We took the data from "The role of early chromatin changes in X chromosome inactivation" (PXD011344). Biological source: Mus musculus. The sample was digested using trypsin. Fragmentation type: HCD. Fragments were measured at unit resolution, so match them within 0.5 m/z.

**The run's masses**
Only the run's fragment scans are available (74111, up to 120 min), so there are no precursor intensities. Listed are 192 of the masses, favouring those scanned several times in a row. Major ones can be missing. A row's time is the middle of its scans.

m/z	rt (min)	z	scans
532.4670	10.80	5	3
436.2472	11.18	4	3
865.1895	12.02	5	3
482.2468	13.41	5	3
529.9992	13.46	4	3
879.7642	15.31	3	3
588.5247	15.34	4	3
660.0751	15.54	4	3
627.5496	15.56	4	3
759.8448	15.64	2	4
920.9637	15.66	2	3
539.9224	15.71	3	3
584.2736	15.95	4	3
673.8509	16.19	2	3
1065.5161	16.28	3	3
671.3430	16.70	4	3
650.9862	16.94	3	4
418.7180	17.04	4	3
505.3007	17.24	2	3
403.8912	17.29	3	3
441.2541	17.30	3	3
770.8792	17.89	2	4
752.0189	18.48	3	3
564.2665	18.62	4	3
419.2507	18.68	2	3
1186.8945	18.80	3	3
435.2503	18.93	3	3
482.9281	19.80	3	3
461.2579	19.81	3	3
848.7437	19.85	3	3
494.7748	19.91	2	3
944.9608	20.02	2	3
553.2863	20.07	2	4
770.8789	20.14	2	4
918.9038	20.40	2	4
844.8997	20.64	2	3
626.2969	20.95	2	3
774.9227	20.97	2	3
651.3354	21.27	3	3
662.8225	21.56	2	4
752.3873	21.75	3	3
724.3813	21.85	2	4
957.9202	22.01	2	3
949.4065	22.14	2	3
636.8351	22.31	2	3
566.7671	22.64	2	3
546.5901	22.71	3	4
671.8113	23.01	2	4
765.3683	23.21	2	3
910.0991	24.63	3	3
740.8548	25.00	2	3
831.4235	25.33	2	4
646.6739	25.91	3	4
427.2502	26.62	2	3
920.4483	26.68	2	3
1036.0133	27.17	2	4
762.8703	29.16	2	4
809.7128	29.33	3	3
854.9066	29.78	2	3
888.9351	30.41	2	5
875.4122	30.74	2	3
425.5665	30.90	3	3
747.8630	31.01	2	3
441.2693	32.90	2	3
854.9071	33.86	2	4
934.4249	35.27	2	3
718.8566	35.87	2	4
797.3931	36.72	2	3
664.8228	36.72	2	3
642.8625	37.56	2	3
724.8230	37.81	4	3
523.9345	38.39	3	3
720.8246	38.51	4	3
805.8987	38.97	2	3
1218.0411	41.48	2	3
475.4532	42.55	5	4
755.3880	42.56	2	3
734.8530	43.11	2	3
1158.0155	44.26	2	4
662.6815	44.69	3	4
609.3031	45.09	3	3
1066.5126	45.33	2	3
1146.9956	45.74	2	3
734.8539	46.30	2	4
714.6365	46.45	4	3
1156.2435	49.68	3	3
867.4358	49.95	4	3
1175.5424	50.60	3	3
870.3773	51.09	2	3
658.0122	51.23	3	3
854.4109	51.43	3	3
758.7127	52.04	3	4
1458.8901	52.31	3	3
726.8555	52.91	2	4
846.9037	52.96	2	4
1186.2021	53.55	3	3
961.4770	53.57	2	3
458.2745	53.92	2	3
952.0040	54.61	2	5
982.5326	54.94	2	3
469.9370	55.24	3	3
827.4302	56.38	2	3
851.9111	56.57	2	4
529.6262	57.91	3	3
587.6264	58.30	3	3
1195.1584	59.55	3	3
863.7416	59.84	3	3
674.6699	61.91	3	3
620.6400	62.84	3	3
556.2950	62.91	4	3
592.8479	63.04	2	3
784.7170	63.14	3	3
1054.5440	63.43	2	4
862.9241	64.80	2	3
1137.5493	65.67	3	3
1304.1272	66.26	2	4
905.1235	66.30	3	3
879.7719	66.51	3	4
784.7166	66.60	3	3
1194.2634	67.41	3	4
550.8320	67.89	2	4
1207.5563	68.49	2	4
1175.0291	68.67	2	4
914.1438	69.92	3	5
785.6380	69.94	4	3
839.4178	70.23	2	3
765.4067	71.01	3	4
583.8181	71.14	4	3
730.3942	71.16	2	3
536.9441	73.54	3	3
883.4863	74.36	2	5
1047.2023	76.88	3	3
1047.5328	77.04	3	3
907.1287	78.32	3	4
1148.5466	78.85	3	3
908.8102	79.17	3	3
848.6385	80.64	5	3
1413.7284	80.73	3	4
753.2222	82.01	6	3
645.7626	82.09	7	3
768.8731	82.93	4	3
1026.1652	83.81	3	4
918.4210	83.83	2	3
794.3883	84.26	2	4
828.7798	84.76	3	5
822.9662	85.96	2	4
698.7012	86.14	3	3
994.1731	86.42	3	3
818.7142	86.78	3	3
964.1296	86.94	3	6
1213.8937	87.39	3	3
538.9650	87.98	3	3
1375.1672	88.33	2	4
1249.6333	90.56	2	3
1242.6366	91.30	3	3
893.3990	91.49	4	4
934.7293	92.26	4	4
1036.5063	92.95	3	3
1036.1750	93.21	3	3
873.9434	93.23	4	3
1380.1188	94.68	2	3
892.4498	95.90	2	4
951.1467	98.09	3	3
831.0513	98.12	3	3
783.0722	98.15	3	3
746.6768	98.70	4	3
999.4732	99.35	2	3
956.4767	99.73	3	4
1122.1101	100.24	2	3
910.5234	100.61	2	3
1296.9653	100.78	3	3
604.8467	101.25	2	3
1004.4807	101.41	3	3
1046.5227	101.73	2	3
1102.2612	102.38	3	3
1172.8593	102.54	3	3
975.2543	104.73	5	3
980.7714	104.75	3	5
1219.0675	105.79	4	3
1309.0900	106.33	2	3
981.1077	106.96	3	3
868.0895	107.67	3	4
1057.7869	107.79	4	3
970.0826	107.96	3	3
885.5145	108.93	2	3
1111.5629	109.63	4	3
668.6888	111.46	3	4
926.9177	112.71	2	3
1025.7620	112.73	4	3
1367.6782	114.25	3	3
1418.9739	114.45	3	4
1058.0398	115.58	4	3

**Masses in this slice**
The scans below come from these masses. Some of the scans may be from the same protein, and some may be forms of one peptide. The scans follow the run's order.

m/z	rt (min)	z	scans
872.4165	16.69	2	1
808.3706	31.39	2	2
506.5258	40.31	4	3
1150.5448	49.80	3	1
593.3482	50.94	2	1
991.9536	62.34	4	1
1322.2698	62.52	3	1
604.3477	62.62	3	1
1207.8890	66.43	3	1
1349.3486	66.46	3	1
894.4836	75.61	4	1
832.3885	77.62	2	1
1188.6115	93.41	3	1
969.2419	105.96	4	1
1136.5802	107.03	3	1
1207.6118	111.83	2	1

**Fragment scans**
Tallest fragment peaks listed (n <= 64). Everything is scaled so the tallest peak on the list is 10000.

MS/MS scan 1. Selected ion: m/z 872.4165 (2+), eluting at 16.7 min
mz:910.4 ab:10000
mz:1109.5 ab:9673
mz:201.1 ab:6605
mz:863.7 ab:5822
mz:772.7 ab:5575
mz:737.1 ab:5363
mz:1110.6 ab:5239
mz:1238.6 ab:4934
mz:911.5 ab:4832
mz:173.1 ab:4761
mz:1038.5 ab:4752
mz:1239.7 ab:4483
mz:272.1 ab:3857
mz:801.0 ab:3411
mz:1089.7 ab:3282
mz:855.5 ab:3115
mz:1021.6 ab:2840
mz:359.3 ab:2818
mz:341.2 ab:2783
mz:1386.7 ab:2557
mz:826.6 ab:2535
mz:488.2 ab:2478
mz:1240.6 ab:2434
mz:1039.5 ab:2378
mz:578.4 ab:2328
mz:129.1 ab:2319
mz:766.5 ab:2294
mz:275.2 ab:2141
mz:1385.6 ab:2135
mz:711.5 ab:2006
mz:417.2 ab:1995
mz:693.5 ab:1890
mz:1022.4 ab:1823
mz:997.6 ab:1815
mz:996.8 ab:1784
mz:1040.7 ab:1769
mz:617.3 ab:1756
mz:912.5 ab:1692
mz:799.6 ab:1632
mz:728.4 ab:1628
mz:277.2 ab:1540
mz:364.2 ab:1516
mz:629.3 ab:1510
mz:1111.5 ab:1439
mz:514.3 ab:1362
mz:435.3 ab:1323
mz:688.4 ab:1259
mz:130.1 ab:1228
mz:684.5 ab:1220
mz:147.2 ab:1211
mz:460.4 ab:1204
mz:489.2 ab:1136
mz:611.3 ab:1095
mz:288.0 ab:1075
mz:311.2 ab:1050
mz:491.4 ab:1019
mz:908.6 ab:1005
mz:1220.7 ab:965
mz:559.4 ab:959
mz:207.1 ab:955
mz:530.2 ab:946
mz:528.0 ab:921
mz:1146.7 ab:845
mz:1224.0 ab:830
Explained peaks: y1+ +K (147.2); y2+ +K (275.2); y4+ +SE (491.4); y5+ +S (578.4); y7+ +GM (766.5); y9+ +GS (910.4); y10+ +Q (1038.5); y11+ +A (1109.5); y12+ +E (1238.6); y13+ +F (1385.6); y13++ (693.5); y14++ +S (737.1); y15++ +A (772.7); b2+ +SL (201.1); b3+ +A (272.1); b4+ +S (359.3); y1-H2O+ (129.1); y13-H2O++ (684.5); b4-H2O+ (341.2); b5-H2O+ (488.2); b6-H2O+ (617.3); b7-H2O+ (688.4); a2+ (173.1); parent-H2O++ (863.7); y9+ isotope (911.5); y10+ isotope (1039.5); y11+ isotope (1110.6); y12+ isotope (1239.7)
Interpretation: SLASFEAQGSGMSSEKK [confident]

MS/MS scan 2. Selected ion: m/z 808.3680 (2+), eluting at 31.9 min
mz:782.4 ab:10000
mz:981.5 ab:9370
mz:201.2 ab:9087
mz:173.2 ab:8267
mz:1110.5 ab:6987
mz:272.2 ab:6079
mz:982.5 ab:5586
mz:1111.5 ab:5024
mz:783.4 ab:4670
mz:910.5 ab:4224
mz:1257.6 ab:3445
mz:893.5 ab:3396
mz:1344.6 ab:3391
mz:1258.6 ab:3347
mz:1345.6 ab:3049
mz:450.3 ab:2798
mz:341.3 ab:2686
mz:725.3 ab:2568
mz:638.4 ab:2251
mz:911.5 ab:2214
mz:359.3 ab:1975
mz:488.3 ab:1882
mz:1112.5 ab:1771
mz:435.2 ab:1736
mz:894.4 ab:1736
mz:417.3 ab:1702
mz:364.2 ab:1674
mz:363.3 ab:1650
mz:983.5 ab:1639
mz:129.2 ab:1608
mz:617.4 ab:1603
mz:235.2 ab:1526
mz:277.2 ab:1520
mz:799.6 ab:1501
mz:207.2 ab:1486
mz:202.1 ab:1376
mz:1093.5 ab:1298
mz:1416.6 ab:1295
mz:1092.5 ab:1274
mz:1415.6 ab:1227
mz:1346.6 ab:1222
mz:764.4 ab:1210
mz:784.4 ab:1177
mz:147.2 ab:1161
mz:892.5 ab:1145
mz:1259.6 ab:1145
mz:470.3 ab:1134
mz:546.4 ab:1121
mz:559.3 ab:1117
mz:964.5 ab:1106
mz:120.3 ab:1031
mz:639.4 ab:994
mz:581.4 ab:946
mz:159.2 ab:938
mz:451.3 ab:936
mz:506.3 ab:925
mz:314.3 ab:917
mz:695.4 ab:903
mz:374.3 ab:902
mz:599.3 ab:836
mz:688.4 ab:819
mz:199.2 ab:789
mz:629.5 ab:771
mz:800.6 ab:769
Relative to scan 1, this peptide measures about 128.10 Da lighter. The peaks in common include that scan's b2+, b3+, b4+ and y1+. Shifted by that mass: scan 1's y4+ to 363.3 (y3+ here), y5+ to 450.3 (y4+ here), y7+ to 638.4 (y6+ here), y9+ to 782.4 (y8+ here), y10+ to 910.5 (y9+ here).
Explained peaks: y1+ +K (147.2); y3+ +SE (363.3); y4+ +S (450.3); y5+ +M (581.4); y6+ +G (638.4); y7+ +S (725.3); y8+ +G (782.4); y9+ +Q (910.5); y10+ +A (981.5); y11+ +E (1110.5); y12+ +F (1257.6); y12++ (629.5); y13+ +S (1344.6); y14+ +A (1415.6); b2+ +SL (201.2); b3+ +A (272.2); b4+ +S (359.3); b5+ +F (506.3); y1-H2O+ (129.2); y9-H2O+ (892.5); y9-NH3+ (893.5); y10-NH3+ (964.5); y11-H2O+ (1092.5); y11-NH3+ (1093.5); b4-H2O+ (341.3); b5-H2O+ (488.3); b6-H2O+ (617.4); b7-H2O+ (688.4); a2+ (173.2); parent-H2O++ (799.6); F immonium (120.3); y4+ isotope (451.3); y6+ isotope (639.4); y8+ isotope (783.4); y9-NH3+ isotope (894.4); y9+ isotope (911.5); y10+ isotope (982.5); y11+ isotope (1111.5); y12+ isotope (1258.6); y13+ isotope (1345.6); y14+ isotope (1416.6)
Interpretation: SLASFEAQGSGMSSEK [confident]

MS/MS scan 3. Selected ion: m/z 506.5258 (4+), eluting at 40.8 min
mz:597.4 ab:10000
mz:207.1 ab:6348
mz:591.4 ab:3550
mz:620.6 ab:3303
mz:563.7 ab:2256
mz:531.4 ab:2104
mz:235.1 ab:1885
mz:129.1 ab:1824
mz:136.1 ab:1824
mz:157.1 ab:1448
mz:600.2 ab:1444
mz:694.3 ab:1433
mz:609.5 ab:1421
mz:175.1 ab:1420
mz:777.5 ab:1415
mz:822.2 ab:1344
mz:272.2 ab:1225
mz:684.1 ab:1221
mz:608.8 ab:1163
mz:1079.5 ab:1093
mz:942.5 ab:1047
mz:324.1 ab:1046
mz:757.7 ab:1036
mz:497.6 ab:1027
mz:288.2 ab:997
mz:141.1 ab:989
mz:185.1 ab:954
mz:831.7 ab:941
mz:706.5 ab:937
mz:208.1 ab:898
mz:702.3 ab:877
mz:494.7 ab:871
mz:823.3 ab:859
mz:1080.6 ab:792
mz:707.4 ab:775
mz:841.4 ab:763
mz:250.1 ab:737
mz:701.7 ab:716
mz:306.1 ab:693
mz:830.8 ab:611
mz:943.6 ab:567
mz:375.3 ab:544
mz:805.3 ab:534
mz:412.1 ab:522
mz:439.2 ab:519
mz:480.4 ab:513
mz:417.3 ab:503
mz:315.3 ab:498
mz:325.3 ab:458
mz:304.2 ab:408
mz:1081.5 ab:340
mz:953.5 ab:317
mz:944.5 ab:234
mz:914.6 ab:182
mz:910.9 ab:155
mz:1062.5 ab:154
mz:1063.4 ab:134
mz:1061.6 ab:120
Explained peaks: y1+ +R (175.1); y3+ +TV (375.3); y8+ (953.5); y10++ +IK (597.4); y12++ +GD (684.1); y14++ +EL (805.3); b2+ +AL (185.1); b9+ (942.5); b11++ +KE (600.2); b11-H2O++ (591.4); a2+ or y1-H2O+ (157.1); b9+ isotope (943.6)
Interpretation: ALETELGDIKEAHQITVR [confident]

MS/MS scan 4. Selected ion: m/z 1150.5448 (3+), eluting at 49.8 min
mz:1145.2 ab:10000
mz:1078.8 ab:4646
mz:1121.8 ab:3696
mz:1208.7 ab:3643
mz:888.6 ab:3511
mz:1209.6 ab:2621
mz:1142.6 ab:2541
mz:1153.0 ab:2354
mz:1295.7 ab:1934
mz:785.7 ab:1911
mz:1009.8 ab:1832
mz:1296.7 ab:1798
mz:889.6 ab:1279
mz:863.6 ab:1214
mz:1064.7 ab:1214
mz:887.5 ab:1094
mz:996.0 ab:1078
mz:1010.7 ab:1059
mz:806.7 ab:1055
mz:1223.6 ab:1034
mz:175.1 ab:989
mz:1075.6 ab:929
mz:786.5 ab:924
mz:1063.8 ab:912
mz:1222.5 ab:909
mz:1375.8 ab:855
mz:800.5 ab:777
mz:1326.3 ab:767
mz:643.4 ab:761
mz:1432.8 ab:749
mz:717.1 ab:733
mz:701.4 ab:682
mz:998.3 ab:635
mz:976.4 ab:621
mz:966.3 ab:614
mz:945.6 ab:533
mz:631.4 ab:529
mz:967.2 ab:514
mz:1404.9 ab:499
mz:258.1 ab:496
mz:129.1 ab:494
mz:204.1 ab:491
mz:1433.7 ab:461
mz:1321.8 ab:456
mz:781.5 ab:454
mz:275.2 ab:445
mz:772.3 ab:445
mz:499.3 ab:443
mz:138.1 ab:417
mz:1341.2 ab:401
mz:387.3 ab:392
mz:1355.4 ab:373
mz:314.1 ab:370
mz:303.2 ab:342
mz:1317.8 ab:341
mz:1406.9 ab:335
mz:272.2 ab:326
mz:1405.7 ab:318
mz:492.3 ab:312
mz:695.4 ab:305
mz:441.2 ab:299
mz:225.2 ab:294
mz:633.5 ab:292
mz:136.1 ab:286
Explained peaks: y1+ +R (175.1); y6+ (643.4); y11+ (1208.7); y12+ +S (1295.7); y14++ +HH (785.7); y29+++ (1078.8); b6+ (701.4); b7+ +V (800.5); b10+ +TSS (1075.6); b11+ +F (1222.5); b18++ (1009.8); b24+++ (887.5); b3-NH3+ (314.1); b24-H2O++ (1321.8); b20++ or y30+++ (1121.8); Y immonium (136.1); y11+ isotope (1209.6); y12+ isotope (1296.7)
Interpretation: SENRVDVTSSFPMTETVHHSPAYSFPAATQR [fairly confident]

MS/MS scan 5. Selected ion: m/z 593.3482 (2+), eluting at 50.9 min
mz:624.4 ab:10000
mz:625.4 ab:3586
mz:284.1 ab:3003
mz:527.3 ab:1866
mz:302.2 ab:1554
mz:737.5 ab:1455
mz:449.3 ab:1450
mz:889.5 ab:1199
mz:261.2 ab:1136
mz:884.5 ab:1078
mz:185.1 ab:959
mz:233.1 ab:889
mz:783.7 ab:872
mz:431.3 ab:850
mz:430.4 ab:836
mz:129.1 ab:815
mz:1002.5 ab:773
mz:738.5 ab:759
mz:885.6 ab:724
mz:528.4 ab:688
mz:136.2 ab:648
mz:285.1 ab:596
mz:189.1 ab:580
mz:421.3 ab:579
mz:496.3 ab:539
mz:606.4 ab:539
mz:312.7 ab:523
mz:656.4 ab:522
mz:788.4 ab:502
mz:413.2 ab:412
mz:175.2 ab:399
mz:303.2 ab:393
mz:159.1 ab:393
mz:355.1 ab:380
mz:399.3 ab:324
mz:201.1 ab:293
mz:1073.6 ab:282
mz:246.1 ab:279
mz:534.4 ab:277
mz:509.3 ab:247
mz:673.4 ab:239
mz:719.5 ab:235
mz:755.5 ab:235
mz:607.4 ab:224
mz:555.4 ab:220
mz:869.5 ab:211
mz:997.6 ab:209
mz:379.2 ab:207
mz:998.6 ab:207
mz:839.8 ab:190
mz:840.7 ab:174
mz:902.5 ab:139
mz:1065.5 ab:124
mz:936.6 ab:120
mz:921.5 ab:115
Explained peaks: y2+ +VK (246.1); y4+ +PS (430.4); y5+ +P (527.3); y6+ +P (624.4); y6++ (312.7); y7+ +I (737.5); y8+ +F (884.5); y9+ +I (997.6); b2+ +ST (189.1); b3+ +I (302.2); b4+ +F (449.3); y1-H2O+ (129.1); y4-NH3+ (413.2); y5-H2O+ (509.3); y6-H2O+ (606.4); y7-H2O+ (719.5); b3-H2O+ (284.1); b4-H2O+ (431.3); a4+ (421.3); a5+ (534.4); y5+ isotope (528.4); y6+ isotope (625.4); y8+ isotope (885.6)
Interpretation: STIFIPPPSVK [confident]

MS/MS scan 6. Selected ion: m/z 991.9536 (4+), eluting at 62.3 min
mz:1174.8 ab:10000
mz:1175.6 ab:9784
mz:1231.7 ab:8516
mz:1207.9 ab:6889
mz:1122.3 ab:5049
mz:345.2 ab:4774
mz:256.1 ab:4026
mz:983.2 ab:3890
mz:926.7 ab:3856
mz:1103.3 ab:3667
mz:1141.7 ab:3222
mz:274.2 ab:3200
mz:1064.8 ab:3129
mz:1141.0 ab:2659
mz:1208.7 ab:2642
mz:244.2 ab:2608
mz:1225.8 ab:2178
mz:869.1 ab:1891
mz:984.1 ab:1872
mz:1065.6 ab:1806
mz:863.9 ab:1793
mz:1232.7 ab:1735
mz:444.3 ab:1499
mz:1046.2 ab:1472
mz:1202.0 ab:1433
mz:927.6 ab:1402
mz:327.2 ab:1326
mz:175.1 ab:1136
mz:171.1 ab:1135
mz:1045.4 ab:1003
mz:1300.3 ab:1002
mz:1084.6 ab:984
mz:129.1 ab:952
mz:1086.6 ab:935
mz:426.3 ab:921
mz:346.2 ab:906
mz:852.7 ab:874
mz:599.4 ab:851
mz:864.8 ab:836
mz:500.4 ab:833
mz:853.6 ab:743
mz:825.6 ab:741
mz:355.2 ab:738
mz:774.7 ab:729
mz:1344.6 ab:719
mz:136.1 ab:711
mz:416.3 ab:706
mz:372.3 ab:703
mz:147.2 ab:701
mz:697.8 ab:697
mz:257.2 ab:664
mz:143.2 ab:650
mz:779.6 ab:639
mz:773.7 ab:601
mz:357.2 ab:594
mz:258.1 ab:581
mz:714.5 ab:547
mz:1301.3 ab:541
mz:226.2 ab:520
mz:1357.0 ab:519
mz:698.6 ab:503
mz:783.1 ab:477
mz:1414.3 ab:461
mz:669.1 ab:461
Explained peaks: y2+ +PK (244.2); y3+ +Q (372.3); y4+ +K (500.4); y5+ +V (599.4); y6+ +D (714.5); y9+ +EEN (1086.6); y11+ +EE (1344.6); y14++ +CTT (825.6); y15++ +S (869.1); y16++ +D (926.7); y17++ +I (983.2); y18++ +Y (1064.8); y19++ +D (1122.3); y22++ +DQI (1300.3); y23++ +L (1357.0); y24++ +D (1414.3); y29+++ (1103.3); y30+++ +N (1141.0); y31+++ +T (1174.8); y32+++ +V (1207.9); b2+ +SS (175.1); b3+ +V (274.2); b4+ +A (345.2); b5+ +V (444.3); y1-H2O+ (129.1); y2-H2O+ (226.2); y3-NH3+ (355.2); b3-H2O+ (256.1); b4-H2O+ (327.2); b5-H2O+ (426.3); a5+ (416.3); Y immonium (136.1)
Interpretation: SSVAVTNGGVEHDLDQIDYIDSCTTEEEENDVKQPK [confident]

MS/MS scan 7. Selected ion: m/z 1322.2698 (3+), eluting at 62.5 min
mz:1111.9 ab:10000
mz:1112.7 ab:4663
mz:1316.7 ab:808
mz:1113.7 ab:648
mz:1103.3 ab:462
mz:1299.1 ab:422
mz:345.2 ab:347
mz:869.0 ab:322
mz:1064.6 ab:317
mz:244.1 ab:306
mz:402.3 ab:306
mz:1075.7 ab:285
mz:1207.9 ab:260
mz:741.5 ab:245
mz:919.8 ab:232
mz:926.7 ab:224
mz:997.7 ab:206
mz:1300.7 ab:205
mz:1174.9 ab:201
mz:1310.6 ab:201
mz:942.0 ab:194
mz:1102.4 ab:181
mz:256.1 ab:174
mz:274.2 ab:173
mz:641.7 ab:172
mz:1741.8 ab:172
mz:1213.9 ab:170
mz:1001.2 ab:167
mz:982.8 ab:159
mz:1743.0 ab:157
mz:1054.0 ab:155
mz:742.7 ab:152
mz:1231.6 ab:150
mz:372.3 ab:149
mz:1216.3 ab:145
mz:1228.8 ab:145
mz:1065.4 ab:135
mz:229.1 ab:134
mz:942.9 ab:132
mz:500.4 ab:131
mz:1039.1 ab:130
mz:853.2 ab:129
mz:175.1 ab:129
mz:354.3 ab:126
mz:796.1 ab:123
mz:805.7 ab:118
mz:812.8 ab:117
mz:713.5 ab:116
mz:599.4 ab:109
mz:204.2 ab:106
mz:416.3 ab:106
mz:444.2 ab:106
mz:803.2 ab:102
The same neutral mass as scan 6, in a different charge state and at about the same time. Shared peaks include that scan's b4+, y2+, y15++, y16++, y18++ and y32+++.
Explained peaks: y2+ +PK (244.1); y15++ (869.0); y16++ +D (926.7); y18++ +YI (1064.6); y32+++ (1207.9); b4+ (345.2); b15++ (741.5); b18++ +QID (919.8); parent-H2O+++ (1316.7)
Interpretation: SSVAVTNGGVEHDLDQIDYIDSCTTEEEENDVKQPK [fairly confident]

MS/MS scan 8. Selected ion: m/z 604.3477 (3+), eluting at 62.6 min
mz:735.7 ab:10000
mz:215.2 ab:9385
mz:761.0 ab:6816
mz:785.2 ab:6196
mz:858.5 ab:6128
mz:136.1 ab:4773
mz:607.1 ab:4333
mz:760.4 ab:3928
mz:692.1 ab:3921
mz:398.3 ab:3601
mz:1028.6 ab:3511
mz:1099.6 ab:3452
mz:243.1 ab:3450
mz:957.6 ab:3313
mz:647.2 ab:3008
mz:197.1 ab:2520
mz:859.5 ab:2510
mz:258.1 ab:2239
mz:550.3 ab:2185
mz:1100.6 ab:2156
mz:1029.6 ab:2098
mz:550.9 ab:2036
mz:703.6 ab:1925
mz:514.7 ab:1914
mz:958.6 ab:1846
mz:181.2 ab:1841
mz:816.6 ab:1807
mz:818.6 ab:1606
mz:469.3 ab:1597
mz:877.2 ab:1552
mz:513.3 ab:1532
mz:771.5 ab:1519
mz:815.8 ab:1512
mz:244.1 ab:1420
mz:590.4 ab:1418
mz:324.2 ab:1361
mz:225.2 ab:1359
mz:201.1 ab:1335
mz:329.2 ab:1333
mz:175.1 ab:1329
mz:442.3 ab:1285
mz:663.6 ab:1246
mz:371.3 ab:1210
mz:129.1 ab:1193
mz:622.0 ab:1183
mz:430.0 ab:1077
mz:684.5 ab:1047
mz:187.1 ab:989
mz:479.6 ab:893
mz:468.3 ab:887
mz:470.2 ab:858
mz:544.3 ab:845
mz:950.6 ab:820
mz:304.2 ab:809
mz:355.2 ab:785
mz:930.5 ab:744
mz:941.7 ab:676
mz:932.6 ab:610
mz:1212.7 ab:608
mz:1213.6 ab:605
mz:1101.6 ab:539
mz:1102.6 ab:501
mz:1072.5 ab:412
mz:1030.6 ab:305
Explained peaks: y4+ (398.3); y5+ +A (469.3); y8+ +SSK (771.5); y9+ +S (858.5); y9++ (430.0); y10+ +V (957.6); y10++ (479.6); y11+ +A (1028.6); y11++ (514.7); y12+ +A (1099.6); y12++ (550.3); y13+ +L (1212.7); y13++ (607.1); y14++ +L (663.6); y15++ +G (692.1); y16++ +S (735.7); y17++ +V (785.2); b2+ +EI (243.1); y1-H2O+ (129.1); b2-H2O+ (225.2); b3-H2O+ (324.2); a2+ (215.2); b10-H2O++ or b5-H2O+ (468.3); y7+ or a7+ (684.5); y9+ isotope (859.5); y10+ isotope (958.6); y11+ isotope (1029.6); y12+ isotope (1100.6)
Interpretation: EIVSGLLAAVSSSKAPGPK [confident]

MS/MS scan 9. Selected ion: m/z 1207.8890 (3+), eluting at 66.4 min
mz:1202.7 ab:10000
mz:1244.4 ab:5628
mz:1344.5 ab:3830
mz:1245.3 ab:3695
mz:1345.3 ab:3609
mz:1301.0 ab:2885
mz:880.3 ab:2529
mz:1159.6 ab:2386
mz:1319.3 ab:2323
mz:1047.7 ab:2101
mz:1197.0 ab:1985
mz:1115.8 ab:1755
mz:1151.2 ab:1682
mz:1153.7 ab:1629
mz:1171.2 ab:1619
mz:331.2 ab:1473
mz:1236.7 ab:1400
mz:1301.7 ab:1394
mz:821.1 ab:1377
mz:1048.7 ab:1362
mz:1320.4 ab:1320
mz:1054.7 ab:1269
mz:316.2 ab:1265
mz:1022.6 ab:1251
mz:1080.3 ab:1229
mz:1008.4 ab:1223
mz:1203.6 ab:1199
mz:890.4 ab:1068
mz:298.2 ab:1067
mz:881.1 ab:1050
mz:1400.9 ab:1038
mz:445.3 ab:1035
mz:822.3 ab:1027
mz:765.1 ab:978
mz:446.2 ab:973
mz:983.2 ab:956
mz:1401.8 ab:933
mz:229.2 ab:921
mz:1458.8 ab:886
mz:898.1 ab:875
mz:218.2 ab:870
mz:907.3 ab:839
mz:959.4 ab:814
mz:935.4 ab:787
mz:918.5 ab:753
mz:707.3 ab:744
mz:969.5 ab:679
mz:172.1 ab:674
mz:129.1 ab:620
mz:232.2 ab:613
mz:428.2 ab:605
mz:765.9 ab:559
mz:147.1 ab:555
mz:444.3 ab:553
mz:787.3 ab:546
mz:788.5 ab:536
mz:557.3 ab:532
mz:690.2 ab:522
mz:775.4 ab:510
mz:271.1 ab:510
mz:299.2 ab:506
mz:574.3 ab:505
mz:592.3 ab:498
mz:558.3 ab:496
Explained peaks: y1+ +K (147.1); y2+ +A (218.2); y3+ +L (331.2); y4+ +I (444.3); y7+ +CNN (775.4); y14++ (765.1); y16++ +HE (898.1); y19++ +NHL (1080.3); y20++ +A (1115.8); y23++ +GAE (1244.4); y24++ +L (1301.0); y25++ +S (1344.5); y26++ +L (1400.9); y32+++ (1151.2); b2+ +NG (172.1); b3+ +G (229.2); b4+ +S (316.2); b5++ +F (232.2); b6+ +E (592.3); b7+ +D (707.3); b9+ +DL (935.4); b19++ (983.2); b20++ +E (1047.7); b22++ +PD (1153.7); y1-H2O+ (129.1); y21-H2O++ (1171.2); b4-H2O+ (298.2); b6-H2O+ (574.3); b7-NH3+ (690.2); b9-NH3+ (918.5); b5-H2O+ or y8++ (445.3)
Interpretation: NGGSFEDDLSLGAEANHLHEPDAQVENCNNILAK [confident]

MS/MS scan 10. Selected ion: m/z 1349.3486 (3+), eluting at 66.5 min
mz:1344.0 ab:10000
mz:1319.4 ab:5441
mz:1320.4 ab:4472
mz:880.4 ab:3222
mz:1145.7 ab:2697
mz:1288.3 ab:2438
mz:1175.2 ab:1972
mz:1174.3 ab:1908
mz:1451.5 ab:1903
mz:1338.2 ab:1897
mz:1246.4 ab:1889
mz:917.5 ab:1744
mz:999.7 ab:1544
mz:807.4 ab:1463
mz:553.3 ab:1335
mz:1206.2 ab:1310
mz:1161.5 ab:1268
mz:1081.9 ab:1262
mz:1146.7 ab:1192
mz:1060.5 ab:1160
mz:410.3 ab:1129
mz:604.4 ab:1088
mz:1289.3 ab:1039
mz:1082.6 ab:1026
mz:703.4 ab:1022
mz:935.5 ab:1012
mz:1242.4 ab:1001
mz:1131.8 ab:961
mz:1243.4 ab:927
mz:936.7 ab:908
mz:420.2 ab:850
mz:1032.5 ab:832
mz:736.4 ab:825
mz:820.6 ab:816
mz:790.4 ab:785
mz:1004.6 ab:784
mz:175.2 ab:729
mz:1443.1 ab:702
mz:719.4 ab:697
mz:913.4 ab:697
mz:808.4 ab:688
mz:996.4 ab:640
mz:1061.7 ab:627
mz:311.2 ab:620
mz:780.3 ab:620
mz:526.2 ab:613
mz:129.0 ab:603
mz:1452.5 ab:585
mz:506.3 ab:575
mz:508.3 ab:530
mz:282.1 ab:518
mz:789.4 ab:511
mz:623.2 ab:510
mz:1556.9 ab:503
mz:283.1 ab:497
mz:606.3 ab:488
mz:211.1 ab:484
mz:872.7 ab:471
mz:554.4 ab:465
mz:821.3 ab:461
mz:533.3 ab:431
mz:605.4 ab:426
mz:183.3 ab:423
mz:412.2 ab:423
Explained peaks: y1+ +R (175.2); y3+ +NM (420.2); y4+ +L (533.3); y5+ +A (604.4); y6+ +V (703.4); y8+ +TI (917.5); y10+ +ED (1161.5); y18++ (996.4); y20++ +GN (1081.9); y21++ +V (1131.8); y22++ +S (1175.2); y24++ +PE (1288.3); y27++ +PQT (1451.5); y33+++ (1174.3); b2+ +FY (311.2); b3+ +T (412.2); b4+ +N (526.2); b5+ +P (623.2); b6+ +I (736.4); b7+ +A (807.4); b8+ +K (935.5); b10+ +PI (1145.7); b22++ (1206.2); b4-H2O+ (508.3); b5-NH3+ (606.3); b6-NH3+ (719.4); b7-H2O+ (789.4); b7-NH3+ (790.4); a9+ (1004.6); y9+ or b9+ (1032.5); y5+ isotope (605.4); b7+ isotope (808.4); b10+ isotope (1146.7)
Interpretation: FYTNPIAKPIPQTPESVGNKNNSSSNVEDTIVALNMR [confident]

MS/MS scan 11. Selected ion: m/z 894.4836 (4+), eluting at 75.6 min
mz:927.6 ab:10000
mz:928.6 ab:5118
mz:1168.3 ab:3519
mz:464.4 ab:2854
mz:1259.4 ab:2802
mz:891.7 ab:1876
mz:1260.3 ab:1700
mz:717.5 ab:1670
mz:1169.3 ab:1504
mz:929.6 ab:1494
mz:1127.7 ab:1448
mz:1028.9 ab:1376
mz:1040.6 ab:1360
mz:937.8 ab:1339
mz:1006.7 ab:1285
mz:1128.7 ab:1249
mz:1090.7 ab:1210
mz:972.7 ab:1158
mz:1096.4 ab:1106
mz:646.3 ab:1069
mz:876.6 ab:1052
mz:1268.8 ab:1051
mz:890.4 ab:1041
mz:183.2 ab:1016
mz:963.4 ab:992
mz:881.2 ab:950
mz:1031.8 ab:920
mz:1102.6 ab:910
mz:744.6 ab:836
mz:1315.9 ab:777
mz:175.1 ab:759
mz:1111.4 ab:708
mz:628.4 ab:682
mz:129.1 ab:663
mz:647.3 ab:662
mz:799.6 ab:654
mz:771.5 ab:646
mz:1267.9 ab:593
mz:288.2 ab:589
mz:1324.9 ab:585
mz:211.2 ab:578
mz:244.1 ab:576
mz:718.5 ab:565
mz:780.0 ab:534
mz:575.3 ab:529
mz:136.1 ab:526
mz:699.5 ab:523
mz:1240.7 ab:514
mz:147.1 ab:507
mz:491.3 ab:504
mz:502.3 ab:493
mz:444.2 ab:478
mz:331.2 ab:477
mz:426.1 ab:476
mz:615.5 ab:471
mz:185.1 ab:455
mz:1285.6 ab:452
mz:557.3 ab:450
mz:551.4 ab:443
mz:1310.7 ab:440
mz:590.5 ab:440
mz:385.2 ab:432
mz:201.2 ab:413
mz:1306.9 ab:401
Explained peaks: y2+ +LR (288.2); y6+ (717.5); y8+ +PI (927.6); y8++ (464.4); y9+ +L (1040.6); y10+ +S (1127.7); y11+ +I (1240.7); b6+ (575.3); b21++ (1031.8); b24++ +ASD (1168.3); b27++ +ISL (1324.9); b3-H2O+ (244.1); b4-H2O+ (331.2); b5-H2O+ (444.2); b6-H2O+ (557.3); b26-H2O++ (1259.4); a2+ (147.1); b7+ or y5+ (646.3); y6+ isotope (718.5); y8+ isotope (928.6); y10+ isotope (1128.7)
Interpretation: SSSSLLASPSHIAAKEPTPSIASDISLPIATQELR [fairly confident]

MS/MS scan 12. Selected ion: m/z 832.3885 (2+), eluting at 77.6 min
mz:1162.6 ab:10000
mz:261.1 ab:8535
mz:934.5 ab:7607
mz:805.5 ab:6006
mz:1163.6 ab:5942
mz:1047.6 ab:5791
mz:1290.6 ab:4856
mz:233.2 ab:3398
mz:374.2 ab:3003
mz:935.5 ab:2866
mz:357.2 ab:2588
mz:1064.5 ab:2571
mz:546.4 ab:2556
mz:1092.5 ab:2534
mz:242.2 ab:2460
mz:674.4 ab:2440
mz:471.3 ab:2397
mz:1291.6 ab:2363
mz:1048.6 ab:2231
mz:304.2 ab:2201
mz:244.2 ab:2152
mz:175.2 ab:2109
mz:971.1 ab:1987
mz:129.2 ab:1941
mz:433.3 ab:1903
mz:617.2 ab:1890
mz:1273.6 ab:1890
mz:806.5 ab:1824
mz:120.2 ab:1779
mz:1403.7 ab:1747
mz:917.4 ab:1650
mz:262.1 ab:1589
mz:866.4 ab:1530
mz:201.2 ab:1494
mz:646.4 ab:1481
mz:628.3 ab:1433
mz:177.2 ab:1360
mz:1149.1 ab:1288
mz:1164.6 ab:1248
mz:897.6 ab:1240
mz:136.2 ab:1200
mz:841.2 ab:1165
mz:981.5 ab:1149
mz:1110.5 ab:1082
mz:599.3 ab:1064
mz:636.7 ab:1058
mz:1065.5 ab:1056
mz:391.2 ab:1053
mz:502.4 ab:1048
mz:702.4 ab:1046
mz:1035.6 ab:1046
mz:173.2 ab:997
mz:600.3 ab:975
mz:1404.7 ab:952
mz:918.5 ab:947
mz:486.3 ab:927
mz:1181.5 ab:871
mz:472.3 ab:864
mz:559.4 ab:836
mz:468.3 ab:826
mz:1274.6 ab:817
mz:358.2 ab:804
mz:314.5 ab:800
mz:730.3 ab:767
Explained peaks: y1+ +R (175.2); y2+ +E (304.2); y3+ +E (433.3); y4+ +L (546.4); y5+ +Q (674.4); y6+ +M (805.5); y7+ +E (934.5); y8+ +L (1047.6); y9+ +D (1162.6); y10+ +Q (1290.6); y11+ +L (1403.7); b2+ +ME (261.1); b3+ +L (374.2); b4+ +Q (502.4); b5+ +D (617.2); b6+ +L (730.3); y7-NH3+ (917.4); y10-NH3+ (1273.6); b5-H2O+ (599.3); a2+ (233.2); y11++ or a6+ (702.4); y6+ isotope (806.5); y7-NH3+ isotope (918.5); y7+ isotope (935.5); y8+ isotope (1048.6); y9+ isotope (1163.6); y10-NH3+ isotope (1274.6); y10+ isotope (1291.6); y11+ isotope (1404.7)
Interpretation: MELQDLEMQLEER [confident]

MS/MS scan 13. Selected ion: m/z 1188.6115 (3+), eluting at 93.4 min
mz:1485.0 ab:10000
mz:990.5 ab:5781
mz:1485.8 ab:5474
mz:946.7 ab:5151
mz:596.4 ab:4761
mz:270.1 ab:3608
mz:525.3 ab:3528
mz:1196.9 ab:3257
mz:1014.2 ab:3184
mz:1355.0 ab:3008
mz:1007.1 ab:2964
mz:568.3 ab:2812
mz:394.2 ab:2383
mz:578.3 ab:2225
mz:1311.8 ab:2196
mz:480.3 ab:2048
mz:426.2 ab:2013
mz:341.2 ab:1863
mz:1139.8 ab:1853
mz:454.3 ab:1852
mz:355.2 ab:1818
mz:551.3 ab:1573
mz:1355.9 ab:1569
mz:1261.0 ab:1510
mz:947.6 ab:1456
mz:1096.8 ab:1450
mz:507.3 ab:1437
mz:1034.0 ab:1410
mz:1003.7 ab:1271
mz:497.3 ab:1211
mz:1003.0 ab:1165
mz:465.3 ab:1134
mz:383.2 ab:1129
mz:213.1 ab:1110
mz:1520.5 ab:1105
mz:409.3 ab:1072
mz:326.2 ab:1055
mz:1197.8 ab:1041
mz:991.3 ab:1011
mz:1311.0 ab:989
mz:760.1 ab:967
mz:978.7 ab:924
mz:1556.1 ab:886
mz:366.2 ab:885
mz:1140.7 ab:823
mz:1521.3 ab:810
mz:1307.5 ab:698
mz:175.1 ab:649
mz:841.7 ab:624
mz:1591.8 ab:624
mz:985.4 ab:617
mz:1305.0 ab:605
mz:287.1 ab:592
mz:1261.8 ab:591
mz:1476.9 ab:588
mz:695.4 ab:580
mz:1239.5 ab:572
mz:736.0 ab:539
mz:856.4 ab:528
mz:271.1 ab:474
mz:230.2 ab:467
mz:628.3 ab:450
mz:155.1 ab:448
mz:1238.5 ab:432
Explained peaks: y1+ +R (175.1); y11++ (695.4); y13++ +YE (841.7); y15++ +PL (946.7); y16++ +L (1003.0); y19++ +SSV (1139.8); y20++ +N (1196.9); y21++ +Q (1261.0); y22++ +T (1311.0); y23++ +S (1355.0); y25++ +PY (1485.0); y25+++ (990.5); y26++ +A (1520.5); y26+++ (1014.2); y27++ +A (1556.1); y28++ +A (1591.8); b2+ +GP (155.1); b3+ +D (270.1); b4+ +L (383.2); b5+ +A (454.3); b6+ +A (525.3); b7+ +A (596.4); b9+ +PY (856.4); b6-H2O+ (507.3); b7-H2O+ (578.3); a4+ (355.2); a5+ (426.2); a6+ (497.3); a7+ (568.3); y12++ or y19+++ (760.1)
Interpretation: GPDLAAAPYSTQNSSVLPLYENTFQELQVVRR [confident]

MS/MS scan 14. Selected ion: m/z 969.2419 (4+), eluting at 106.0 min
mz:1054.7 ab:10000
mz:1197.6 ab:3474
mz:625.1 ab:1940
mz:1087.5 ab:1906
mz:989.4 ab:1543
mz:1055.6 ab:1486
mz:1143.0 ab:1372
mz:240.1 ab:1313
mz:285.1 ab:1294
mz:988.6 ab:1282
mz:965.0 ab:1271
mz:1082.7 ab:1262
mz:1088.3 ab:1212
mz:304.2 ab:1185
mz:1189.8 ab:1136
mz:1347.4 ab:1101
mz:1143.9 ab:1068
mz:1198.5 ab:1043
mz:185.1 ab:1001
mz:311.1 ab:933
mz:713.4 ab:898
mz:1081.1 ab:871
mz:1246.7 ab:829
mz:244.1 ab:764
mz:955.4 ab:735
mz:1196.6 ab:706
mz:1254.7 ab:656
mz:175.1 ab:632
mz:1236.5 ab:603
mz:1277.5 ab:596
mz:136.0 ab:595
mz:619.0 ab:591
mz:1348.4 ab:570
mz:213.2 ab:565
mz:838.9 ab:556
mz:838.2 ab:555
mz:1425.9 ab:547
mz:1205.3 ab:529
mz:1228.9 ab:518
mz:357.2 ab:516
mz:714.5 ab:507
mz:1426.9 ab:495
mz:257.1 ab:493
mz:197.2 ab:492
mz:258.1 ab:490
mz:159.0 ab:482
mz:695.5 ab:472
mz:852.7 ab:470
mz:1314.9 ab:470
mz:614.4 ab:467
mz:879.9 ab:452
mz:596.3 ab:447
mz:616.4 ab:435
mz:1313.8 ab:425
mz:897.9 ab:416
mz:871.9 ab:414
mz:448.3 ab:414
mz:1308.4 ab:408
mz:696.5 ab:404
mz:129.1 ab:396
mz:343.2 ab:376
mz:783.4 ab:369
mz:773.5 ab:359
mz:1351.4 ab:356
Explained peaks: y1+ +R (175.1); y2+ +E (304.2); y10+ (1236.5); y10++ (619.0); y18++ (1082.7); y24++ (1425.9); y27+++ +PVN (1054.7); b2+ +GT (159.0); b6+ (614.4); b7+ +V (713.4); b3-H2O+ (240.1); b6-H2O+ (596.3); b7-H2O+ (695.5); b12-H2O+ (1189.8); a4+ (343.2); b20++ or y28+++ (1087.5); Y immonium (136.0); b7+ isotope (714.5)
Interpretation: GTVLDQVPVNPSLYLIKYDGFDCVYGLELNKDER with an M+1 precursor [fairly confident]

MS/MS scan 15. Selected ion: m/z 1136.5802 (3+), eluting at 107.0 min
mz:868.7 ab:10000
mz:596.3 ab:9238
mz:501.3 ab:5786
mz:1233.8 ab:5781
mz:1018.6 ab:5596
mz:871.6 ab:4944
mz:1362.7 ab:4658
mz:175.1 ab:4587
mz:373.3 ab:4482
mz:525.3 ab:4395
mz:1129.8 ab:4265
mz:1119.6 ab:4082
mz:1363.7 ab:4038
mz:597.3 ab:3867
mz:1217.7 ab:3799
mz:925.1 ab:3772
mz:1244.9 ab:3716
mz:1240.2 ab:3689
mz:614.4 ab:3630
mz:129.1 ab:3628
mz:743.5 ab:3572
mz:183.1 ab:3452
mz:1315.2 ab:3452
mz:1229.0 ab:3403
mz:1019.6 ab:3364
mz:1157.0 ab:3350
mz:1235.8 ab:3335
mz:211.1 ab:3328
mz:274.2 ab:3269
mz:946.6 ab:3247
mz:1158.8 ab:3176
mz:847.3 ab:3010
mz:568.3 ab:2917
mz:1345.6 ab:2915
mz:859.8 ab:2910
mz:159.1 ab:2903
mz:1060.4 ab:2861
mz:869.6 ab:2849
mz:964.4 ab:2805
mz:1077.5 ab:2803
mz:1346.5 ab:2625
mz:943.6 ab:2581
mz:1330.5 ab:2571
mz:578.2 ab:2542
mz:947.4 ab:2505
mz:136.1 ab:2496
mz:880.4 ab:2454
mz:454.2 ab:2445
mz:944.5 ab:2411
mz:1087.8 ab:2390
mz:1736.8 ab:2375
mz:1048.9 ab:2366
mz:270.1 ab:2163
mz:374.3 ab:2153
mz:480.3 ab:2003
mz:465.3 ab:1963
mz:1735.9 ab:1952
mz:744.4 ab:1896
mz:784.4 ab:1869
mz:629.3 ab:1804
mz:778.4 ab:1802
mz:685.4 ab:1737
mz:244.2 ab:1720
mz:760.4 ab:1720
Against scan 13, the neutral mass is about 156.09 Da lighter. Shared peaks include scan 13's b3+, b5+, b6+, b7+ and y1+. Shifted by that mass, divided by the ion's charge: scan 13's y15++ to 868.7 (y14++ here), y16++ to 925.1 (y15++ here).
Explained peaks: y1+ +R (175.1); y2+ +V (274.2); y3+ +V (373.3); y4+ +Q (501.3); y5+ +L (614.4); y6+ +E (743.5); y7+ +Q (871.6); y8+ +F (1018.6); y9+ +T (1119.6); y11+ +EN (1362.7); y14+ +PLY (1735.9); y14++ (868.7); y15++ +L (925.1); b3+ +GPD (270.1); b5+ +LA (454.2); b6+ +A (525.3); b7+ +A (596.3); b10+ +PYS (943.6); b7-H2O+ (578.2); a7+ (568.3); y11-NH3+ or a14+ (1345.6); Y immonium (136.1); b7+ isotope (597.3); y6+ isotope (744.4); y8+ isotope (1019.6); y11+ isotope (1363.7); y14+ isotope (1736.8)
Interpretation: GPDLAAAPYSTQNSSVLPLYENTFQELQVVR [confident]

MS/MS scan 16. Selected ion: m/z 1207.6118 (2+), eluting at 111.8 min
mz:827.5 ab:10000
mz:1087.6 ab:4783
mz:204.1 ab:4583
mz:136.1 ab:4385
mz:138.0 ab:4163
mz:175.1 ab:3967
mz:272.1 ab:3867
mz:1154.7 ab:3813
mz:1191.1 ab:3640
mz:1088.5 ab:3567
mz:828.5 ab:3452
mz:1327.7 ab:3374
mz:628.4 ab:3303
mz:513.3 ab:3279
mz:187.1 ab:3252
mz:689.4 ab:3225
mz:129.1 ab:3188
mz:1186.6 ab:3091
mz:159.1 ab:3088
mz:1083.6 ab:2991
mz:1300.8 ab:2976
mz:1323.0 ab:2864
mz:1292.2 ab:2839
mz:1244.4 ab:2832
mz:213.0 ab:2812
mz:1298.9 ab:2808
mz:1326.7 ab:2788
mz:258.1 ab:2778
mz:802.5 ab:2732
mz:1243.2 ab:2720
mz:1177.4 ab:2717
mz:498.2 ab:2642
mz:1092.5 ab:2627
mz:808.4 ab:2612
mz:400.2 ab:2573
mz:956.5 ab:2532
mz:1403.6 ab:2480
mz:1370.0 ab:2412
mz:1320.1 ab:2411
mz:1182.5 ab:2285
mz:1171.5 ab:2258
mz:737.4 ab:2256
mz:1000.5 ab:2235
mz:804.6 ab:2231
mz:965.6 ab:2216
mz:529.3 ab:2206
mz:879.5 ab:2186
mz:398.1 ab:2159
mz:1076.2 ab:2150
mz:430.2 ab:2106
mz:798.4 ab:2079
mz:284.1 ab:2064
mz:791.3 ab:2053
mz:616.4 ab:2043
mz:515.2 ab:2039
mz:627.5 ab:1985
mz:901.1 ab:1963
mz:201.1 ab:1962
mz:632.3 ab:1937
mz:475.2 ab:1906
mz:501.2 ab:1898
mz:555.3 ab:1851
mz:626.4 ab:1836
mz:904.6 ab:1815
Explained peaks: y1+ +R (175.1); y7+ (827.5); y8+ +E (956.5); y9+ +M (1087.6); y10+ +V (1186.6); y11+ +N (1300.8); b2+ +SV (187.1); b5+ +DNL (529.3); b6+ +S (616.4); b10+ (1000.5); b13+ +LNV (1326.7); y4-NH3+ (513.3); b3-H2O+ (284.1); b4-H2O+ (398.1); b8-H2O+ (798.4); a2+ (159.1); a5+ (501.2); y7+ isotope (828.5); y9+ isotope (1088.5)
Interpretation: SVDNLSCPSPLNVMEPVTELIR with an M+1 precursor [fairly confident]

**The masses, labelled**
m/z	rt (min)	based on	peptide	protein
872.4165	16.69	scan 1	SLASFEAQGSGMSSEKK	Itprid2
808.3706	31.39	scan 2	SLASFEAQGSGMSSEK	Itprid2
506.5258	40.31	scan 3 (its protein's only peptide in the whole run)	ALETELGDIKEAHQITVR	Cep162 (rests on one peptide)
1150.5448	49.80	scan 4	SENRVDVTSSFPMTETVHHSPAYSFPAATQR	Lrch3
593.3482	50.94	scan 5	STIFIPPPSVK	Itprid2
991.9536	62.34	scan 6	SSVAVTNGGVEHDLDQIDYIDSCTTEEEENDVKQPK	Lrch3
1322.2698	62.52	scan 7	SSVAVTNGGVEHDLDQIDYIDSCTTEEEENDVKQPK	Lrch3
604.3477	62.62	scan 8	EIVSGLLAAVSSSKAPGPK	Itprid2
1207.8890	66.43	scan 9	NGGSFEDDLSLGAEANHLHEPDAQVENCNNILAK	Itprid2
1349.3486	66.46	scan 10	FYTNPIAKPIPQTPESVGNKNNSSSNVEDTIVALNMR	Nup98
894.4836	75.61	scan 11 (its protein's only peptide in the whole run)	SSSSLLASPSHIAAKEPTPSIASDISLPIATQELR	Esyt2 (rests on one peptide)
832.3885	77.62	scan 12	MELQDLEMQLEER	Itprid2
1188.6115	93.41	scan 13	GPDLAAAPYSTQNSSVLPLYENTFQELQVVRR	Itprid2
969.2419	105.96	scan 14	GTVLDQVPVNPSLYLIKYDGFDCVYGLELNKDER with an M+1 precursor	Spin1
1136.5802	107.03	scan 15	GPDLAAAPYSTQNSSVLPLYENTFQELQVVR	Itprid2
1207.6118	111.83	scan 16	SVDNLSCPSPLNVMEPVTELIR with an M+1 precursor	Itprid2

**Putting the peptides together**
- Scans 1, 2, 5, 8, 9, 12, 13, 15 and 16: 9 peptides of Protein ITPRID2 (Itprid2, Q922B9). These scans cover residues 106-139, 664-680, 797-807, 931-962, 1009-1021, 1051-1072 and 1230-1248 of its 1252 residues.
- Scans 4, 6 and 7: 2 peptides of DISP complex protein LRCH3 (Lrch3, Q8BVU0). These scans cover residues 359-394 and 570-600 of its 778 residues.